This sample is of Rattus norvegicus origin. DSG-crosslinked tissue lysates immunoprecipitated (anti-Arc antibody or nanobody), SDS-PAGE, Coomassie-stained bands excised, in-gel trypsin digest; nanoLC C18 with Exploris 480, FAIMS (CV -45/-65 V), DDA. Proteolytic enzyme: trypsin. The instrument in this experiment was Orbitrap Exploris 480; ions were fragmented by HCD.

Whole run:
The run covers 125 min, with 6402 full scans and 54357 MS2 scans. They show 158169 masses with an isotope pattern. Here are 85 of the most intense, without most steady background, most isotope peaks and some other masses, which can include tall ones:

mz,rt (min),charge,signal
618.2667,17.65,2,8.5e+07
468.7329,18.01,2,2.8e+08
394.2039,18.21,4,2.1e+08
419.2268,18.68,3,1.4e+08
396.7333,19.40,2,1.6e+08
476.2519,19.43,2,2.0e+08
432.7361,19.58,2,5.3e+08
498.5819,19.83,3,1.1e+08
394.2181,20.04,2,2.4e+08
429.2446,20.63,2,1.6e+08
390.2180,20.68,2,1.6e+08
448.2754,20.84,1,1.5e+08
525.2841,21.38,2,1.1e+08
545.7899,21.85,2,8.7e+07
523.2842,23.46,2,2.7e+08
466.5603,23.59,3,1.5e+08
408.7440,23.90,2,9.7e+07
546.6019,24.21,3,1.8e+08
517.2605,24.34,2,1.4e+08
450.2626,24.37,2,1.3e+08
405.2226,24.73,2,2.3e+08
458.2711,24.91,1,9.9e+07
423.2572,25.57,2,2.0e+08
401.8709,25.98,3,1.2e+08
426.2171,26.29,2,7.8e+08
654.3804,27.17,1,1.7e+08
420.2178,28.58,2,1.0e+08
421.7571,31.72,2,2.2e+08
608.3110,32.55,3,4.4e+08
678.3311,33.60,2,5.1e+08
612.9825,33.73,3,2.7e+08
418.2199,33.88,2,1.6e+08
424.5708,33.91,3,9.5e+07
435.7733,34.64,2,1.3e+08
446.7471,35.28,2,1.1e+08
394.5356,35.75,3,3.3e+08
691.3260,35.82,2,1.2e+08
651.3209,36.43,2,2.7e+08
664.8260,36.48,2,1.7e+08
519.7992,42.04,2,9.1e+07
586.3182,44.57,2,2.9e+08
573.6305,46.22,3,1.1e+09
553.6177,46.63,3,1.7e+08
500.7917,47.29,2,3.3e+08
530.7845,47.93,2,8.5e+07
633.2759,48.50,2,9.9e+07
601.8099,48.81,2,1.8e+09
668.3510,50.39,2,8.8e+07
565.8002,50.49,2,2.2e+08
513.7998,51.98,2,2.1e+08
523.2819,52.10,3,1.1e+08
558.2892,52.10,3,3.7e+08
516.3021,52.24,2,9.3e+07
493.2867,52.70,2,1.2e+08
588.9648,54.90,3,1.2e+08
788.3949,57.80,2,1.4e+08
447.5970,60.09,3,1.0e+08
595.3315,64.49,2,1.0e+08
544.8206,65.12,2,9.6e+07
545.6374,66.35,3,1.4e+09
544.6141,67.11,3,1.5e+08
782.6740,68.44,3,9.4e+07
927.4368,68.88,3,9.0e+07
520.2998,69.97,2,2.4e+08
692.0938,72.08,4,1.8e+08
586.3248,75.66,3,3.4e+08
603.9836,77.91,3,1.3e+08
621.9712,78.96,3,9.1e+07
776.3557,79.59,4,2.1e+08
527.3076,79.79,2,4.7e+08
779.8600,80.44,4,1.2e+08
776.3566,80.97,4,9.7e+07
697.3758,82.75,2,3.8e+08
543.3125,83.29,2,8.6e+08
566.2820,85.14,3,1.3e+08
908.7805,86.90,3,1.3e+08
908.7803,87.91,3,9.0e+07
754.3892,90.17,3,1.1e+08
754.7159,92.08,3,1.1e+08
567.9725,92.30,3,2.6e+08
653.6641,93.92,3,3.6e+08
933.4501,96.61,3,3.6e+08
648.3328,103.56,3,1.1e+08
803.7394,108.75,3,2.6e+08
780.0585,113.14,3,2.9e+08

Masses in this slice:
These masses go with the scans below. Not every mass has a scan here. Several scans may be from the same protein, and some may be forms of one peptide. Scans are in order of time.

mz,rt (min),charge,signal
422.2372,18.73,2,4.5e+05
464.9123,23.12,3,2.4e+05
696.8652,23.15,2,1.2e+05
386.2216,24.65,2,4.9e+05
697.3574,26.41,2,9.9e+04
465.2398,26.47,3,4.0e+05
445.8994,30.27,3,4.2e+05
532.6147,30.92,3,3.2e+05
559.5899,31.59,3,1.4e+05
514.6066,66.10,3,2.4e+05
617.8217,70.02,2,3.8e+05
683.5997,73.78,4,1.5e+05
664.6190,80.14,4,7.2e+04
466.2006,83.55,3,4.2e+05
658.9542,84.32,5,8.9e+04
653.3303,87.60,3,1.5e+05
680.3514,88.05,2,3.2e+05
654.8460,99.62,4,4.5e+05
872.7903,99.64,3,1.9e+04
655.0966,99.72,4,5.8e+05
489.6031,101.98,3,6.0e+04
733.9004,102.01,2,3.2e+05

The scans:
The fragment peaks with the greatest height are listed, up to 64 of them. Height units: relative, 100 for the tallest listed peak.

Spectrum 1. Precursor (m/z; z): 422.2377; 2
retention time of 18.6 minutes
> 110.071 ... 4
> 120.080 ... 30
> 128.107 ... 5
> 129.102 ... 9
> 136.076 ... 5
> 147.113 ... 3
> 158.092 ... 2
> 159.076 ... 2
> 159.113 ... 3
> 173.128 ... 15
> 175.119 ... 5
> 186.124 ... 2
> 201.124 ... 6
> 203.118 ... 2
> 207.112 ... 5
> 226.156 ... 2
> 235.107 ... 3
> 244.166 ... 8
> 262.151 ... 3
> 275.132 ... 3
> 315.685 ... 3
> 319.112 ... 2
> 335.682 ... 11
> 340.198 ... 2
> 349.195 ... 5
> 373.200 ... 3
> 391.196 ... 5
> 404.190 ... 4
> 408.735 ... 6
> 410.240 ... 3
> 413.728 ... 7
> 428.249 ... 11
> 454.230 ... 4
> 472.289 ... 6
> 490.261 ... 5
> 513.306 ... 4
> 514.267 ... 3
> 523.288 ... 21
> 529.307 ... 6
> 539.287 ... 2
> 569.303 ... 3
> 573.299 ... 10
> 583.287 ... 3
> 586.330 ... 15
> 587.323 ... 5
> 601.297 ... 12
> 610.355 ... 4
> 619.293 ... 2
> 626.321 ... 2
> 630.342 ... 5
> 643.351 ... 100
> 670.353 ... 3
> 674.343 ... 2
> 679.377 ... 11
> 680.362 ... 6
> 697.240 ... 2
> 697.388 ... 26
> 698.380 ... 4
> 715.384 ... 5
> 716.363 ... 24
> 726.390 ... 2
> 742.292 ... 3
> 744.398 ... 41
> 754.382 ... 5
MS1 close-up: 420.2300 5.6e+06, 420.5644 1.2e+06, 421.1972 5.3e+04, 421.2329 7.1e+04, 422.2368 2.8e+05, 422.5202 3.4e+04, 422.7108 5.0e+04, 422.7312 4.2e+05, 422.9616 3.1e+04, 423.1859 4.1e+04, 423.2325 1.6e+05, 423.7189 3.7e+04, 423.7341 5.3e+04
Fragment assignments:
y1-NH3: 158.092
internal TG: 159.076
a2: 173.128
y1: 175.119
b2: 201.124
y2: 262.151
precursor-NH3(2+): 413.728
y4: 472.289
y5: 529.307
y6-NH3: 569.303
y6: 586.330
y7-NH3: 626.321
y7: 643.351
y8-H2O: 726.390
y8: 744.398
What it could be:
- VTGGGPLSR, 99%

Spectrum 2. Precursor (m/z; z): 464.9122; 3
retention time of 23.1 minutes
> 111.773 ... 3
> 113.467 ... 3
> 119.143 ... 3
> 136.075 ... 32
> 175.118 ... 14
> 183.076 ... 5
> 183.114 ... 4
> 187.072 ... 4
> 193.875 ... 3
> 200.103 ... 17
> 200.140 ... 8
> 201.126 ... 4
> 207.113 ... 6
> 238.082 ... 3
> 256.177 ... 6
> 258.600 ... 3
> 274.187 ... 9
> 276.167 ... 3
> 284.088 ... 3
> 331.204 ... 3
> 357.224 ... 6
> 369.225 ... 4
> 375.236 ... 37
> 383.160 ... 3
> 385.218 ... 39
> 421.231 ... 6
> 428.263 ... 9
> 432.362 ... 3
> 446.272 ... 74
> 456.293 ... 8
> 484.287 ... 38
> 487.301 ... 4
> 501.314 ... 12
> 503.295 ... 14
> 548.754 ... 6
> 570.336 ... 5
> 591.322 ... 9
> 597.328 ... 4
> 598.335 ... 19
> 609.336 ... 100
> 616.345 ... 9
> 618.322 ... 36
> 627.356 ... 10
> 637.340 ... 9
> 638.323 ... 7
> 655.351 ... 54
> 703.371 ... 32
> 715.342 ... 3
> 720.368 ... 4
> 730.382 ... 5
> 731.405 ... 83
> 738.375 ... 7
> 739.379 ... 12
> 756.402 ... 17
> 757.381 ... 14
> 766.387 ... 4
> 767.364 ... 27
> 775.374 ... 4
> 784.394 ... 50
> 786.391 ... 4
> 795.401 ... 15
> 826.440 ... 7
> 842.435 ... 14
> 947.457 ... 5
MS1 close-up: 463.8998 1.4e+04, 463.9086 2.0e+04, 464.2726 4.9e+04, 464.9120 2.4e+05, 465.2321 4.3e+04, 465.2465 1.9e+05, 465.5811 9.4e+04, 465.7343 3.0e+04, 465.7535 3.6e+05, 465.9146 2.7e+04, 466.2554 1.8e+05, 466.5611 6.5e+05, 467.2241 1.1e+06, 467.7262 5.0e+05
Fragment assignments:
Imm-Y: 136.075
y1: 175.118
internal GE: 187.072
b2: 256.177
y2: 274.187
a3: 357.224
y3: 375.236
b3: 385.218
y4-H2O: 428.263
y4: 446.272
a4: 456.293
b4: 484.287
a5: 570.336
y5-H2O: 591.322
b5: 598.335
y5: 609.336
a6: 627.356
b6-H2O: 637.340
b6-NH3: 638.323
b6: 655.351
y6-H2O: 720.368
y6: 738.375
a7: 756.402
b7-H2O: 766.387
b7-NH3: 767.364
b7: 784.394
y7: 795.401
b8: 947.457
What it could be:
- RVEVNGEYATVR, 99%

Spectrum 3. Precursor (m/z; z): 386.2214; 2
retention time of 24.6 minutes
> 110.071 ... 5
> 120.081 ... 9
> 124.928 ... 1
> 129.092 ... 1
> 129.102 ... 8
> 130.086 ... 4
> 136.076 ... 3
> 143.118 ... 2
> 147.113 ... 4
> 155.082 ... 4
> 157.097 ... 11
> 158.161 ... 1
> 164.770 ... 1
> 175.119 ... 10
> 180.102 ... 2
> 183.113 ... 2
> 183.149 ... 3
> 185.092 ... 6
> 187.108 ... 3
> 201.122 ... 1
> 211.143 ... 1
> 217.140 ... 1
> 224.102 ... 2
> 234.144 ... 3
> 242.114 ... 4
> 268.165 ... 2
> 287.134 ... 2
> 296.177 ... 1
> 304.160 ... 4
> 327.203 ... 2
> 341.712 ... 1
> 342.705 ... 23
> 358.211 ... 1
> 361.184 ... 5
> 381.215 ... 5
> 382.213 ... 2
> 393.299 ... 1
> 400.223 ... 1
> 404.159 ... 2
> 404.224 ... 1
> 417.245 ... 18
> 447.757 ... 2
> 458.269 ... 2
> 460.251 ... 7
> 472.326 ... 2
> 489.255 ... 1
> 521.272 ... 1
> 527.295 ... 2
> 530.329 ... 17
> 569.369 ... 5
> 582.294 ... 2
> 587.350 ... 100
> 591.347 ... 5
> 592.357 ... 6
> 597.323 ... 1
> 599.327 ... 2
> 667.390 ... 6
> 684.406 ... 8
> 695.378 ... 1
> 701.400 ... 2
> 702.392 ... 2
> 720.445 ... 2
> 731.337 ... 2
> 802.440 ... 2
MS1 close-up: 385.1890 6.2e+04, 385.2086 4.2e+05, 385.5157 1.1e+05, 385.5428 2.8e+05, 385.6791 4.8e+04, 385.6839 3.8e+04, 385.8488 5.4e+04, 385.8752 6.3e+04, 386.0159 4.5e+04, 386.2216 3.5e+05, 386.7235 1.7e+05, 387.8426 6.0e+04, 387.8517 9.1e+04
Fragment assignments:
internal PG: 155.082
a2: 157.097
y1: 175.119
b2: 185.092
b3-H2O: 224.102
b3: 242.114
internal PGL: 268.165
y2-NH3: 287.134
y2: 304.160
y6(2+): 342.705
y3-NH3: 400.223
y3: 417.245
y4: 530.329
y5: 587.350
b6: 597.323
y6: 684.406
What it could be:
- SPGLLER, 99%

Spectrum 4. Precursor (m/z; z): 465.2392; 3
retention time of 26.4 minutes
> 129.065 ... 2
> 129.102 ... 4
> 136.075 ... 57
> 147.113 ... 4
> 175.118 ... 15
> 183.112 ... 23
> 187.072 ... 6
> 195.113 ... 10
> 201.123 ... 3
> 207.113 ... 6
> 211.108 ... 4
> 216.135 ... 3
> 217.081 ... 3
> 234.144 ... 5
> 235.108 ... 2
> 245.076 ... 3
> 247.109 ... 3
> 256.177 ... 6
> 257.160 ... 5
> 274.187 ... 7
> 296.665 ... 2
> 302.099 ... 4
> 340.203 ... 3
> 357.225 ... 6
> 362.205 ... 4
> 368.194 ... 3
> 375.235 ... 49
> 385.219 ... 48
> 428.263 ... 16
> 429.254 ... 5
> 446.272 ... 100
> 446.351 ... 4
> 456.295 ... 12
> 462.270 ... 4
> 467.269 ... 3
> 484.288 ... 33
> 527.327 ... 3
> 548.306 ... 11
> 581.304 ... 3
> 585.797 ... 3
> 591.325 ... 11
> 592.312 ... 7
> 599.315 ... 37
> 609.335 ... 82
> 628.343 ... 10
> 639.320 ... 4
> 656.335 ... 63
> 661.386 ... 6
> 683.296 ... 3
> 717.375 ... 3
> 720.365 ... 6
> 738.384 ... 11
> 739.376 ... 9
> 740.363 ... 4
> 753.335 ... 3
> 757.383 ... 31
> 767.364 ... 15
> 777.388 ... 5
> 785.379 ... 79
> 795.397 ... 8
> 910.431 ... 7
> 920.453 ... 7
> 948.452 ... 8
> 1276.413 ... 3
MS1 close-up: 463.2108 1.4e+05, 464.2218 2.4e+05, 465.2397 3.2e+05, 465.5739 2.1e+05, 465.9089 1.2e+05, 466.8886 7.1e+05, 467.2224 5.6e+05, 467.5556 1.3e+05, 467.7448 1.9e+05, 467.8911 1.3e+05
Relative to scan 2, this peptide measures about 0.98 Da heavier. Recurring here: scan 2's b4, y1, y2, y3, y4, y5, y6 and y7. Shifted by that mass: that scan's b5 to 599.315, b6 to 656.335, b7 to 785.379.
Fragment assignments:
Imm-Y: 136.075
y1: 175.118
internal TV-H2O: 183.112
internal GE: 187.072
internal TV: 201.123
internal YA-CO: 207.113
internal YA: 235.108
b2: 256.177
y2-NH3: 257.160
y2: 274.187
internal N[Deamidated]GE: 302.099
a3: 357.225
b3-NH3: 368.194
y3: 375.235
b3: 385.219
y4-H2O: 428.263
y4: 446.272
a4: 456.295
b4: 484.288
b5-H2O: 581.304
y5-H2O: 591.325
y5-NH3: 592.312
b5: 599.315
y5: 609.335
a6: 628.343
b6: 656.335
y6-H2O: 720.365
y6: 738.384
a7: 757.383
b7-H2O: 767.364
y7-H2O: 777.388
b7: 785.379
y7: 795.397
y8: 910.431
What it could be:
- RVEVN[Deamidated]GEYATVR, 99%

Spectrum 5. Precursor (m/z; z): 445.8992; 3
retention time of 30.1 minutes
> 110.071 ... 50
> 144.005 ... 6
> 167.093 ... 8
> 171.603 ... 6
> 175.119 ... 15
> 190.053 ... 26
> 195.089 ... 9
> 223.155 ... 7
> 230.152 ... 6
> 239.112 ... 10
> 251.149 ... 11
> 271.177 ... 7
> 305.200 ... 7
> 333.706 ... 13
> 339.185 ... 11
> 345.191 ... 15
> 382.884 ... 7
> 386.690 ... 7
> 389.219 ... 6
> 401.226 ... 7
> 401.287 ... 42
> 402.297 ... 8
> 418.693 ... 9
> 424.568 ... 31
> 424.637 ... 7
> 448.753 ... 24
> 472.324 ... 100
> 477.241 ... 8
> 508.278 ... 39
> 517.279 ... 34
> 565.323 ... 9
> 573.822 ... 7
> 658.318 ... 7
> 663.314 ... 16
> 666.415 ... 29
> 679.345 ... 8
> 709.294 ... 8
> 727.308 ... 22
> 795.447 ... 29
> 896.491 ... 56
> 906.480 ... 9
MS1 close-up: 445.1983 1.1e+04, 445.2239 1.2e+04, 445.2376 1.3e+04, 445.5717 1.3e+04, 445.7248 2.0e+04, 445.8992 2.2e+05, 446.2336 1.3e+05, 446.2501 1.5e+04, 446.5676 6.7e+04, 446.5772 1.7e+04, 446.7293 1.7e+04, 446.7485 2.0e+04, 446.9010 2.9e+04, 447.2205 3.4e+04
Fragment assignments:
Imm-H: 110.071
internal GH-CO: 167.093
y1: 175.119
b1: 190.053
internal GH: 195.089
internal LH-CO: 223.155
internal HT: 239.112
internal LH: 251.149
y2-NH3: 271.177
y6(2+): 333.706
y9(3+): 345.191
y10(3+): 382.884
y7-H2O(2+): 389.219
y3: 401.287
precursor-CH4SO(3+): 424.568
y8(2+): 448.753
y4: 472.324
y9-H2O(2+): 508.278
y9(2+): 517.279
y10(2+): 573.822
b6-CH4SO: 663.314
b6-H2O: 709.294
b6: 727.308
y7: 795.447
y8: 896.491
What it could be:
- [Acetyl]-M[Oxidation]LHTEGHALLR, 99%

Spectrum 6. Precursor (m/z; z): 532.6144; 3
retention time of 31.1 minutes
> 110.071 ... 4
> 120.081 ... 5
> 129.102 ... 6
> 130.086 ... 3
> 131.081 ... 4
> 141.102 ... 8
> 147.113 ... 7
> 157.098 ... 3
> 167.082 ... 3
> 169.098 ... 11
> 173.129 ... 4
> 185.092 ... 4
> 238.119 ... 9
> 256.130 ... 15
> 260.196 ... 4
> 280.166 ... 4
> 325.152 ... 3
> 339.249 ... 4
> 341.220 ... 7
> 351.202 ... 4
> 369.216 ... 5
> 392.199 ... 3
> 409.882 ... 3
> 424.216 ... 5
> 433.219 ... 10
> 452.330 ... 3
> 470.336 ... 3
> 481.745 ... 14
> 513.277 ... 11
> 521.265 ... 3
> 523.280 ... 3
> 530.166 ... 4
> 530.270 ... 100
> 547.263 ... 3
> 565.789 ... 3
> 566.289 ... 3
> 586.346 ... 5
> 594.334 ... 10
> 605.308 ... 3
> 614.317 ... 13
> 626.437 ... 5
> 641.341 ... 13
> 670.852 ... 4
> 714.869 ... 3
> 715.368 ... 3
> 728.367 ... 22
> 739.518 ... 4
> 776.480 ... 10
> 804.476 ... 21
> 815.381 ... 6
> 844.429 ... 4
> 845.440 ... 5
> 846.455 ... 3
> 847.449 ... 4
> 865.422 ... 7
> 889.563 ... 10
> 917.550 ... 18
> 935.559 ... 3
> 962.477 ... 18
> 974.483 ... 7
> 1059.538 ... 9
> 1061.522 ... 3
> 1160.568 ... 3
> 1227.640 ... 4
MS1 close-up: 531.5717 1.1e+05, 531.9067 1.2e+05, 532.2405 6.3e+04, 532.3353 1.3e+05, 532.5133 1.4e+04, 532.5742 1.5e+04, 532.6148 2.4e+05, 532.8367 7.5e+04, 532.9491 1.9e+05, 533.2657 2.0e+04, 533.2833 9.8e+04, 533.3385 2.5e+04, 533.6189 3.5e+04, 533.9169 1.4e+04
Fragment assignments:
Imm-H: 110.071
a2: 141.102
internal PS-CO: 157.098
internal PS-H2O: 167.082
b2: 169.098
internal PS: 185.092
b3-H2O: 238.119
b3: 256.130
a4: 341.220
b4-H2O: 351.202
b4: 369.216
y9-H2O(2+): 424.216
y9(2+): 433.219
y10(2+): 481.745
y5: 513.277
y11-H2O(2+): 521.265
y11(2+): 530.270
internal PPHSGA: 547.263
y12(2+): 565.789
y12(2+) 13C: 566.289
y13-H2O(2+): 605.308
y13(2+): 614.317
y7: 641.341
y14(2+): 670.852
y8: 728.367
y9: 865.422
y10: 962.477
y11: 1059.538
y13: 1227.640
What it could be:
- APSLPAPPHSGAPGSPR, 99%

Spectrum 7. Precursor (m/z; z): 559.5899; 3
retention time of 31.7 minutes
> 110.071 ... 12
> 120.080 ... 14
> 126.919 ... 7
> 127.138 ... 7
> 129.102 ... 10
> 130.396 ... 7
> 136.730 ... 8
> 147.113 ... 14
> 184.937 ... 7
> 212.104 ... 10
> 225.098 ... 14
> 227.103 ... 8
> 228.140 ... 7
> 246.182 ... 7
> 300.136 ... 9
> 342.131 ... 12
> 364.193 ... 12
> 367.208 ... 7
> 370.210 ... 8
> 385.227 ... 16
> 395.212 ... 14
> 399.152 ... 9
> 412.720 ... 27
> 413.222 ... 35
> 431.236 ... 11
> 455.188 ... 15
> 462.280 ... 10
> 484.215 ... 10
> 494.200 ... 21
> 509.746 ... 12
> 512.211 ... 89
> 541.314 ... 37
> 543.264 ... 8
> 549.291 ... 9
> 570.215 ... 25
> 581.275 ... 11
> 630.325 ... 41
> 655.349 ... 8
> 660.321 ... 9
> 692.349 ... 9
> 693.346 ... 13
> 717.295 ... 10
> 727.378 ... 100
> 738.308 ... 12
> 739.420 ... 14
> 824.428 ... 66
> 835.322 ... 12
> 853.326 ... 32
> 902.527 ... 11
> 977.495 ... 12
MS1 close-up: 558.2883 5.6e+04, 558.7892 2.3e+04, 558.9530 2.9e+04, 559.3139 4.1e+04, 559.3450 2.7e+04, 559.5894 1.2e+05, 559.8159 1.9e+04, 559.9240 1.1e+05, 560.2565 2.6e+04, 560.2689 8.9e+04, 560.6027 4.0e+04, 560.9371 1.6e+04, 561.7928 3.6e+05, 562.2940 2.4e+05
Fragment assignments:
Imm-H: 110.071
y1-H2O: 129.102
y1: 147.113
b2: 225.098
internal PE: 227.103
internal PED: 342.131
y6(2+): 364.193
internal GPED: 399.152
y7(2+): 412.720
b4: 455.188
a5: 484.215
b5-H2O: 494.200
b5: 512.211
internal PPWAE: 581.275
y5: 630.325
y6: 727.378
b7: 738.308
y7: 824.428
b8-H2O: 835.322
b8: 853.326
What it could be:
- HSTEGPEDPPPWAEK, 99%

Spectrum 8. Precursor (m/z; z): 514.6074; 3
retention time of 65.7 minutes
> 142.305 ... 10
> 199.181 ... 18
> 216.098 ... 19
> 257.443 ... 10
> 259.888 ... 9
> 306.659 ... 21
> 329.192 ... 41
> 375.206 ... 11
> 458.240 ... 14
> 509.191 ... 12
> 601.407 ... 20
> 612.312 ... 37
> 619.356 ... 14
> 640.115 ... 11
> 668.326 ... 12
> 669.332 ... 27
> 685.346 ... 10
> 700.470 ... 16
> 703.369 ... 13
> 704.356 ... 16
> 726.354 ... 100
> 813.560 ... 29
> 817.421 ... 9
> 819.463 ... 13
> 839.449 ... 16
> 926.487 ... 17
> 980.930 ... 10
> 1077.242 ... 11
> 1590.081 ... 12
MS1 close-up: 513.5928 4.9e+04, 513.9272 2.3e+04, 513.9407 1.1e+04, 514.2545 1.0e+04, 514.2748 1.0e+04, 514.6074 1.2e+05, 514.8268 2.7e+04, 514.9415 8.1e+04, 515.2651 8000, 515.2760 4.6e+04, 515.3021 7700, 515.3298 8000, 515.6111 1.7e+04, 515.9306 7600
Fragment assignments:
a2: 199.181
internal QS: 216.098
y6(2+): 306.659
y3: 329.192
internal LGGF: 375.206
y4: 458.240
y6: 612.312
y7: 669.332
b7: 703.369
y8: 726.354
y9: 839.449
y10: 926.487
What it could be:
- LLGGFQSLGGPGEPGR, 90%

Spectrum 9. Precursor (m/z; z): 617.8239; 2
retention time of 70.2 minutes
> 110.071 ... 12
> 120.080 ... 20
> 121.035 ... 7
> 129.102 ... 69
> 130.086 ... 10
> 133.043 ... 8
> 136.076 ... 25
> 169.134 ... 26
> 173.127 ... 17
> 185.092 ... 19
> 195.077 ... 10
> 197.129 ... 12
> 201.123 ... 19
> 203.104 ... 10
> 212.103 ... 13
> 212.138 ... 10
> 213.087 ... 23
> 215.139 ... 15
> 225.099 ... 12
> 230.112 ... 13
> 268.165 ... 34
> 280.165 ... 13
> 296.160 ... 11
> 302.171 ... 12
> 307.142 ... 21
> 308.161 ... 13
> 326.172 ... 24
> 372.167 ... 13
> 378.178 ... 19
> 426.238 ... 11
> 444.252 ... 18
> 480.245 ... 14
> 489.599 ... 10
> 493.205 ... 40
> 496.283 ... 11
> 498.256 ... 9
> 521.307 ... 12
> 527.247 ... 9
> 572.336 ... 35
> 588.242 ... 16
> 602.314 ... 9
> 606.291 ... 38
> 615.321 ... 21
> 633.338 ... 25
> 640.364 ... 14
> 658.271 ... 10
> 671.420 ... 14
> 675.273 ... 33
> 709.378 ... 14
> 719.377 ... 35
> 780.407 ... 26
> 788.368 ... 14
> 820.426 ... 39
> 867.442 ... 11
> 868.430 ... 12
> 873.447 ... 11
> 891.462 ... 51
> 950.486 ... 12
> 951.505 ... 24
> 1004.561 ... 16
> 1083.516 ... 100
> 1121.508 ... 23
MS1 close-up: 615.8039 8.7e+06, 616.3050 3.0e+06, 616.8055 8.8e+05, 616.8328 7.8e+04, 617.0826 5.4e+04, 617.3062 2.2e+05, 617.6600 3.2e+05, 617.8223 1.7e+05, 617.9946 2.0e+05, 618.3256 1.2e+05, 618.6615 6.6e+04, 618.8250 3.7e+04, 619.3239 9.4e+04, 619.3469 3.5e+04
Fragment assignments:
y1-H2O: 129.102
y1-NH3: 130.086
Imm-C(cam): 133.043
a2: 203.104
b2-H2O: 213.087
y2: 307.142
b3-H2O: 326.172
y3: 378.178
y4: 493.205
b5-H2O: 498.256
y5: 606.291
y6: 719.377
y7: 820.426
y8-H2O: 873.447
y8: 891.462
y9: 1004.561
What it could be:
- ETLATLLDAC[Carbamidomethyl]K, 99%

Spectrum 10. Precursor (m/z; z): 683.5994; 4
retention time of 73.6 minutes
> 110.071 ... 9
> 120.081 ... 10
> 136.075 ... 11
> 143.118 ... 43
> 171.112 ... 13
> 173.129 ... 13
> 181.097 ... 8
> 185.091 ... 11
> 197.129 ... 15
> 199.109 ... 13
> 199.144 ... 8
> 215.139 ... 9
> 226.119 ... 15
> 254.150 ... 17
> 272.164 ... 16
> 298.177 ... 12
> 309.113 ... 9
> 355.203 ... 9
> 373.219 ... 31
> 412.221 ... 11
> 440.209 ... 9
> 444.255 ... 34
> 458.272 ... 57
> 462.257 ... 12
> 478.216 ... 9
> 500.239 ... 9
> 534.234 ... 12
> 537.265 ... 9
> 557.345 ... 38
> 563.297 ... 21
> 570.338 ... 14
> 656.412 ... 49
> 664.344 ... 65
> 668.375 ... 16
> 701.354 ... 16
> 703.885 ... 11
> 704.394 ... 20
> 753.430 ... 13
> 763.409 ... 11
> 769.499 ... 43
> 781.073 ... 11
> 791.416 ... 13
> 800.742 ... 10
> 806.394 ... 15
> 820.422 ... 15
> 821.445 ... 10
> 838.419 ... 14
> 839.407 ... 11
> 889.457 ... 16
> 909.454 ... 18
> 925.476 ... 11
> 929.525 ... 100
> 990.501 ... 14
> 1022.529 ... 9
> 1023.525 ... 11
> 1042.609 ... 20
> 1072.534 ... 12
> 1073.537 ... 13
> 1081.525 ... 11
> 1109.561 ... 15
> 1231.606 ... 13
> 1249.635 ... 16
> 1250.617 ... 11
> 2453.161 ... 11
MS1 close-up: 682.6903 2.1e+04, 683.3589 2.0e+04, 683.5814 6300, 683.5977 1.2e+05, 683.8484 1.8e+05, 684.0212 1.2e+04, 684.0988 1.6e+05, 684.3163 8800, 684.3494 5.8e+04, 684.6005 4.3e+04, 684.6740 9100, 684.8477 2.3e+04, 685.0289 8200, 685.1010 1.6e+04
Fragment assignments:
Imm-H: 110.071
y4: 458.272
y13(2+): 668.375
y7: 701.354
y14(2+): 703.885
y15(2+): 753.430
y8-H2O: 820.422
y8: 838.419
y9: 909.454
y10: 1022.529
y10 13C: 1023.525
What it could be:
- TALMHAC[Carbamidomethyl]AGGGGAAVASLLLAHGADPSVR, 85%

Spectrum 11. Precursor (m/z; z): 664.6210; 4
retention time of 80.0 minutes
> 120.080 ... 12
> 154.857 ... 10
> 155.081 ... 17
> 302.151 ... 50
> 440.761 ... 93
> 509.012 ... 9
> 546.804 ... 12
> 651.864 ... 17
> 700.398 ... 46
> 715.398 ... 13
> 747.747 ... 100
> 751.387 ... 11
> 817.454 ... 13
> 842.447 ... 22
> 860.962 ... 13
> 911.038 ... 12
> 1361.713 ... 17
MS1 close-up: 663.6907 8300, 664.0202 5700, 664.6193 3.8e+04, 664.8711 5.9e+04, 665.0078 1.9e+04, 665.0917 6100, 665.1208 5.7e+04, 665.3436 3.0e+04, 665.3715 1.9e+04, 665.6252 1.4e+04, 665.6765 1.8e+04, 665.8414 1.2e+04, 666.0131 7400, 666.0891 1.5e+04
Fragment assignments:
Imm-F: 120.080
b2: 155.081
b3: 302.151
y8(2+): 440.761
y10(2+): 546.804
y12(2+): 651.864
y13(2+): 700.398
y20(3+): 715.398
y21(3+): 747.747
y15(2+): 817.454
y16(2+): 860.962
What it could be:
- PGFLPPLNVSPHPPIPDIRPQPGGR, 90%

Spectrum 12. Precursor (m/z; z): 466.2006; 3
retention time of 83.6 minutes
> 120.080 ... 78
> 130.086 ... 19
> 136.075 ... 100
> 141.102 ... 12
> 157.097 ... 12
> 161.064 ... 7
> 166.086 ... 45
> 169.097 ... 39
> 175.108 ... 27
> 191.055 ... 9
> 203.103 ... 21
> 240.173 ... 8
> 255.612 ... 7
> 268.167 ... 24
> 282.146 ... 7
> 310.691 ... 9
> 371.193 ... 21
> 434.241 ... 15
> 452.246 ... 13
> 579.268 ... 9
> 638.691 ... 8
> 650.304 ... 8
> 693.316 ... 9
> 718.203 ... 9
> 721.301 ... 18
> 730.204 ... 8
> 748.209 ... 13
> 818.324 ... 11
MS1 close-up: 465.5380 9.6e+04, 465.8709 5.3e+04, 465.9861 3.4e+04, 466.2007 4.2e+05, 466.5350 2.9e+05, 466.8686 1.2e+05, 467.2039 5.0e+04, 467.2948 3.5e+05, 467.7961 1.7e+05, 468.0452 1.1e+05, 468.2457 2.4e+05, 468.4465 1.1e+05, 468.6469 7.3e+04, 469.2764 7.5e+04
Fragment assignments: none made
What it could be: no reliable match

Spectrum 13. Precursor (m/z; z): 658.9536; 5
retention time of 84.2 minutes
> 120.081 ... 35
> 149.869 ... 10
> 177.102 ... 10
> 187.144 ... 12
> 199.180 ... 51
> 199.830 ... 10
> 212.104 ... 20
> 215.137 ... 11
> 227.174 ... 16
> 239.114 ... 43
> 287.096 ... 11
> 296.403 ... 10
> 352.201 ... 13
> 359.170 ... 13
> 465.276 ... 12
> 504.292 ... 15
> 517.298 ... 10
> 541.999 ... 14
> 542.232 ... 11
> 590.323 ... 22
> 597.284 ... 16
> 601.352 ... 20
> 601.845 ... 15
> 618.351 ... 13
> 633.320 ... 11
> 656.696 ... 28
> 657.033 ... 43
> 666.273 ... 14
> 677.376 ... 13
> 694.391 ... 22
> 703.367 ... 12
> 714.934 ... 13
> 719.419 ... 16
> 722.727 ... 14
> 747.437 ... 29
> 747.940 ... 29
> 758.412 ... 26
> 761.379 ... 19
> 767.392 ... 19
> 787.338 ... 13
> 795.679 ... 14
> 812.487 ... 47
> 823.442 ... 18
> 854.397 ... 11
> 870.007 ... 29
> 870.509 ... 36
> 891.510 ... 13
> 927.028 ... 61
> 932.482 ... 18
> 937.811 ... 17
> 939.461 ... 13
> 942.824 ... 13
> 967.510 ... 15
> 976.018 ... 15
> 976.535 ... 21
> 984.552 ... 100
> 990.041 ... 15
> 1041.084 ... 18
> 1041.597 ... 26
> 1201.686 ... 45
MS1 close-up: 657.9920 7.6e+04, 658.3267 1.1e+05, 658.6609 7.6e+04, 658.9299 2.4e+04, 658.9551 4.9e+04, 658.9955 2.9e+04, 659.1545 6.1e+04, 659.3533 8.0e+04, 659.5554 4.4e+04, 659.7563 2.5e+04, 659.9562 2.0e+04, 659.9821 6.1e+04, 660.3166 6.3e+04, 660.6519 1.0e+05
Fragment assignments: none made
What it could be: unidentified

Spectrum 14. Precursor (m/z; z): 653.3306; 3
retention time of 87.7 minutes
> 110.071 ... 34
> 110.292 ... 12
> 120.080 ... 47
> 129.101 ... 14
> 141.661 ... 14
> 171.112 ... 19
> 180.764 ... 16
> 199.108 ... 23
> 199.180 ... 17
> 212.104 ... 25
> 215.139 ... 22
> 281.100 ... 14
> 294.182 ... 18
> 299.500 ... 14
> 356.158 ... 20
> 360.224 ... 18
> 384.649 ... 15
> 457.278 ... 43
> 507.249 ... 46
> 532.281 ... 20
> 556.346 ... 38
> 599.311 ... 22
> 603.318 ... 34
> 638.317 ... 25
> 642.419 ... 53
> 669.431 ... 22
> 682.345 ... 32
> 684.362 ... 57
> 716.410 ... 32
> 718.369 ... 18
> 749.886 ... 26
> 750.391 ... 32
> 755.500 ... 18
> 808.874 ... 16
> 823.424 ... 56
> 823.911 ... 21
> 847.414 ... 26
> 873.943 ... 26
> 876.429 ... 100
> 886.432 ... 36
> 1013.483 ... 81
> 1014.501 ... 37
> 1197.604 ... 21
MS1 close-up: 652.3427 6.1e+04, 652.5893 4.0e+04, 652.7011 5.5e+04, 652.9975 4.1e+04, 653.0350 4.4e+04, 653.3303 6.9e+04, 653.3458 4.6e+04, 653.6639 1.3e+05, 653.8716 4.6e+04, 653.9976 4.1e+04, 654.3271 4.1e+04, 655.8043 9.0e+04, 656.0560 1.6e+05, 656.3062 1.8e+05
Fragment assignments:
Imm-H: 110.071
Imm-F: 120.080
internal GL: 171.112
internal PT: 199.108
b2: 212.104
y9(2+): 507.249
y5: 532.281
y11(2+): 599.311
y6: 603.318
y13(2+): 684.362
y7: 716.410
y14(2+): 749.886
y14(2+) 13C: 750.391
y15(2+): 823.424
y16(2+): 873.943
y8: 876.429
y9: 1013.483
y11: 1197.604
What it could be:
- NPTFMGLALHC[Carbamidomethyl]IANVGSR, 99%

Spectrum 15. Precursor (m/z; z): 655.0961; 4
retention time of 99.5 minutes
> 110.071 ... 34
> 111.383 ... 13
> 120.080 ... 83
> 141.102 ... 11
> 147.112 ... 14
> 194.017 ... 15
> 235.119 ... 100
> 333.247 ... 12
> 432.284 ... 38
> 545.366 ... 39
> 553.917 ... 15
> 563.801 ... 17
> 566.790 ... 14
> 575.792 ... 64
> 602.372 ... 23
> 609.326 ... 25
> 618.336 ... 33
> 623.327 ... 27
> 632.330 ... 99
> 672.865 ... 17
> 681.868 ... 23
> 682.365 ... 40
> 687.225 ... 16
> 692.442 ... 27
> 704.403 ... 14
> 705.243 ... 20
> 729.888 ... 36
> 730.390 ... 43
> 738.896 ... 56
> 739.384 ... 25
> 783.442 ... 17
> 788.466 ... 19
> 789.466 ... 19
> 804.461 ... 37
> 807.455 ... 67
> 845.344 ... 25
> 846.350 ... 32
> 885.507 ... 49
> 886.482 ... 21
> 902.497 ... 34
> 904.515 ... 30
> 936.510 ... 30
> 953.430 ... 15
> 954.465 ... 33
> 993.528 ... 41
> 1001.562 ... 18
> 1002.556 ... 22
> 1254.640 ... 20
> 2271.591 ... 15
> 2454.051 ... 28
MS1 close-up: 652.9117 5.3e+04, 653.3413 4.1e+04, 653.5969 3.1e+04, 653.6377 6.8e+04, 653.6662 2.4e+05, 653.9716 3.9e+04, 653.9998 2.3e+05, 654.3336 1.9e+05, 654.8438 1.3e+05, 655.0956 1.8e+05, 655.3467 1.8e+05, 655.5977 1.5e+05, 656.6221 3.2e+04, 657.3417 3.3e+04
Fragment assignments:
Imm-H: 110.071
Imm-F: 120.080
y1: 147.112
b2: 235.119
y4: 432.284
y5: 545.366
b11-H2O(2+): 566.790
b11(2+): 575.792
b12-H2O(2+): 623.327
b12(2+): 632.330
b13-H2O(2+): 672.865
b13(2+): 681.868
b13(2+) 13C: 682.365
y6: 692.442
b14-H2O(2+): 729.888
b14-NH3(2+): 730.390
b14(2+): 738.896
y7-H2O: 789.466
y7: 807.455
y8: 936.510
b18-NH3(2+): 954.465
y9: 993.528
y11: 1254.640
What it could be:
- HPTGGSFVRPNIVNFGEDFLTALK selected as M+1, 99%

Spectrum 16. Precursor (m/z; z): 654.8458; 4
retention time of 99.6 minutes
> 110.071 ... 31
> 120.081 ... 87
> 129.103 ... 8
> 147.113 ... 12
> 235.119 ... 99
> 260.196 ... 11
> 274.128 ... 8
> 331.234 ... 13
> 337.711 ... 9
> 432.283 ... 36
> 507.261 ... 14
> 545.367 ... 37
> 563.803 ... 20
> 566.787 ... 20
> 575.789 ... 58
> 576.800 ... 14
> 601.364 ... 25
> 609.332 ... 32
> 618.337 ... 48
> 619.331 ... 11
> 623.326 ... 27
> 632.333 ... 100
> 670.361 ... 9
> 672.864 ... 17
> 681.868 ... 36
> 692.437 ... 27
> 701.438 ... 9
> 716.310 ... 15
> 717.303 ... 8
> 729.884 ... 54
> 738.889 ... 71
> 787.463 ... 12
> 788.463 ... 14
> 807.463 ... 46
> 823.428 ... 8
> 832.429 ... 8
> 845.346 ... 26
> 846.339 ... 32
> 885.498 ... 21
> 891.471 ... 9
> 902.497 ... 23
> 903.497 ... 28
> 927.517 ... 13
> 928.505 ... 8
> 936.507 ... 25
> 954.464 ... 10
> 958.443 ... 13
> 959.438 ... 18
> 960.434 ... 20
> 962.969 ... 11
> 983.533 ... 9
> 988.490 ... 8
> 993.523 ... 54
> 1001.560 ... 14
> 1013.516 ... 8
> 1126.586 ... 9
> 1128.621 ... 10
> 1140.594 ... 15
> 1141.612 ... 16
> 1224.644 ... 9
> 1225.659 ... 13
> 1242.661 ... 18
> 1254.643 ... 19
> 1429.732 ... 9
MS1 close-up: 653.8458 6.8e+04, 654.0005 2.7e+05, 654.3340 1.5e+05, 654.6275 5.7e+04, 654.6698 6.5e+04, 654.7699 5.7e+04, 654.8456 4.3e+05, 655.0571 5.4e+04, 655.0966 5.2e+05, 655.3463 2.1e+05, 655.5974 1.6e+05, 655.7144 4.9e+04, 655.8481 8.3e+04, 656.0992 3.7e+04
Fragment assignments:
Imm-H: 110.071
Imm-F: 120.081
y1-H2O: 129.103
y1: 147.113
b2: 235.119
y2: 260.196
y3: 331.234
y6-H2O(2+): 337.711
y4: 432.283
y5: 545.367
b11-H2O(2+): 566.787
b11(2+): 575.789
b12-H2O(2+): 623.326
b12(2+): 632.333
b13-H2O(2+): 672.864
b13(2+): 681.868
y6: 692.437
b14-H2O(2+): 729.884
b14(2+): 738.889
y7: 807.463
b16-NH3(2+): 832.429
y8: 936.507
b18-NH3(2+): 954.464
b18(2+): 962.969
y9: 993.523
y10: 1140.594
y11: 1254.643
What it could be:
- HPTGGSFVRPNIVNFGEDFLTALK, 99%
Looks chimeric with: GHYTEGAELVDSVLDVVR (3+), giving y5 601.364, y7 787.463, b8 845.346, y8 902.497, y9 1001.560

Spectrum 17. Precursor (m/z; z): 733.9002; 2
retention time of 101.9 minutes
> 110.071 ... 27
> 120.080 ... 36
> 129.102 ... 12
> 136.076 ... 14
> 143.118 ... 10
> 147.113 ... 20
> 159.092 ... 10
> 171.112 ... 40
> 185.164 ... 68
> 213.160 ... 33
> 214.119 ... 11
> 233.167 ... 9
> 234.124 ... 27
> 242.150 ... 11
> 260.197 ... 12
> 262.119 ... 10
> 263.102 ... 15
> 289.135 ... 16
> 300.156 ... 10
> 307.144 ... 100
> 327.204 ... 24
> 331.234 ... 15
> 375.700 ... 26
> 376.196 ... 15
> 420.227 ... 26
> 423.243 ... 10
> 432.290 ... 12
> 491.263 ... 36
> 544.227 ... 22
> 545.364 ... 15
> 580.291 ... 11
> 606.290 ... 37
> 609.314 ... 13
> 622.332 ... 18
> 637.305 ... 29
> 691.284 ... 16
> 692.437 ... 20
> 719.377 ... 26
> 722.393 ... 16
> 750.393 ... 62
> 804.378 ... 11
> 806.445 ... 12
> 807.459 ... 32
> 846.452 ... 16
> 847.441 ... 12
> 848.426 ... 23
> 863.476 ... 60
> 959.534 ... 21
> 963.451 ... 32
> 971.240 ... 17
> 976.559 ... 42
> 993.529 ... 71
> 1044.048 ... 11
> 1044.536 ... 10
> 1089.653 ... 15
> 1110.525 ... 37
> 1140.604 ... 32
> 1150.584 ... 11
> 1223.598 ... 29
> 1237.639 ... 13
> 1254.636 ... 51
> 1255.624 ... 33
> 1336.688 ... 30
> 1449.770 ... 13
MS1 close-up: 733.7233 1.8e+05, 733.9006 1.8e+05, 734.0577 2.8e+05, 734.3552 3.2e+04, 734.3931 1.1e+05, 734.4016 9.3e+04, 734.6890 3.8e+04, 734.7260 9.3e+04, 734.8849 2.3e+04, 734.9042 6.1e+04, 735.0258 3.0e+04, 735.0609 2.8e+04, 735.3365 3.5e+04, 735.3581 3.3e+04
Relative to scan 16, this peptide measures about 1149.57 Da lighter. The peaks in common include scan 16's y2, y3, y5, y6, y7, y9, y10 and y11.
Fragment assignments:
Imm-F: 120.080
y1-H2O: 129.102
y1: 147.113
a2: 185.164
b2: 213.160
y2: 260.197
b3: 327.204
y3: 331.234
y5: 545.364
y6: 692.437
y7: 807.459
y9: 993.529
y10: 1140.604
y11: 1254.636
y12-NH3: 1336.688
What it could be:
- IVNFGEDFLTALK, 99%

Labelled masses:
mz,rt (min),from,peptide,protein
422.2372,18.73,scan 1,VTGGGPLSR,Ankrd34a
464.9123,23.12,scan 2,RVEVNGEYATVR,Tbce
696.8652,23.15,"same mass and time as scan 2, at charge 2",RVEVNGEYATVR,Tbce
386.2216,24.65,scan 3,SPGLLER,Ankrd34a
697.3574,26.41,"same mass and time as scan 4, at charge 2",RVEVN[Deamidated]GEYATVR,Tbce
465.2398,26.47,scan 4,RVEVN[Deamidated]GEYATVR,Tbce
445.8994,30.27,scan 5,[Acetyl]-M[Oxidation]LHTEGHALLR,Ankrd34a
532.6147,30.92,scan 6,APSLPAPPHSGAPGSPR,Ankrd34a
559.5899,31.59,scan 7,HSTEGPEDPPPWAEK,Ankrd34a
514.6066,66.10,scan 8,LLGGFQSLGGPGEPGR,Ankrd34a
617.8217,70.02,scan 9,ETLATLLDAC[Carbamidomethyl]K,Ankrd34a
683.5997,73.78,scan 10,TALMHAC[Carbamidomethyl]AGGGGAAVASLLLAHGADPSVR,Ankrd34a
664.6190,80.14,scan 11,PGFLPPLNVSPHPPIPDIRPQPGGR,Ankrd34a
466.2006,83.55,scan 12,unlabelled,-
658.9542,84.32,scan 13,unlabelled,-
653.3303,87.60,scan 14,NPTFMGLALHC[Carbamidomethyl]IANVGSR,Ap2a2
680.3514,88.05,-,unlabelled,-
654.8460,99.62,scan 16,HPTGGSFVRPNIVNFGEDFLTALK,Tbce
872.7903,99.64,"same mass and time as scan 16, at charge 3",HPTGGSFVRPNIVNFGEDFLTALK,Tbce
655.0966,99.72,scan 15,HPTGGSFVRPNIVNFGEDFLTALK selected as M+1,Tbce
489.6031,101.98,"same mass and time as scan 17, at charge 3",IVNFGEDFLTALK,Tbce
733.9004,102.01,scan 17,IVNFGEDFLTALK,Tbce

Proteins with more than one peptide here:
- Scans 1, 3, 5, 6, 7, 8, 9, 10 and 11: 9 peptides of Ankyrin repeat domain-containing protein 34A (Ankrd34a, Q5BJT1). These scans cover residues 1-11, 79-107, 125-135, 289-312, 399-405, 421-462 and 480-495 of its 495 residues.
- Scans 2, 4, 15, 16 and 17: 3 peptides of Tubulin-specific chaperone E (Tbce, Q5FVQ9). These scans cover residues 13-24 and 63-86 of its 524 residues.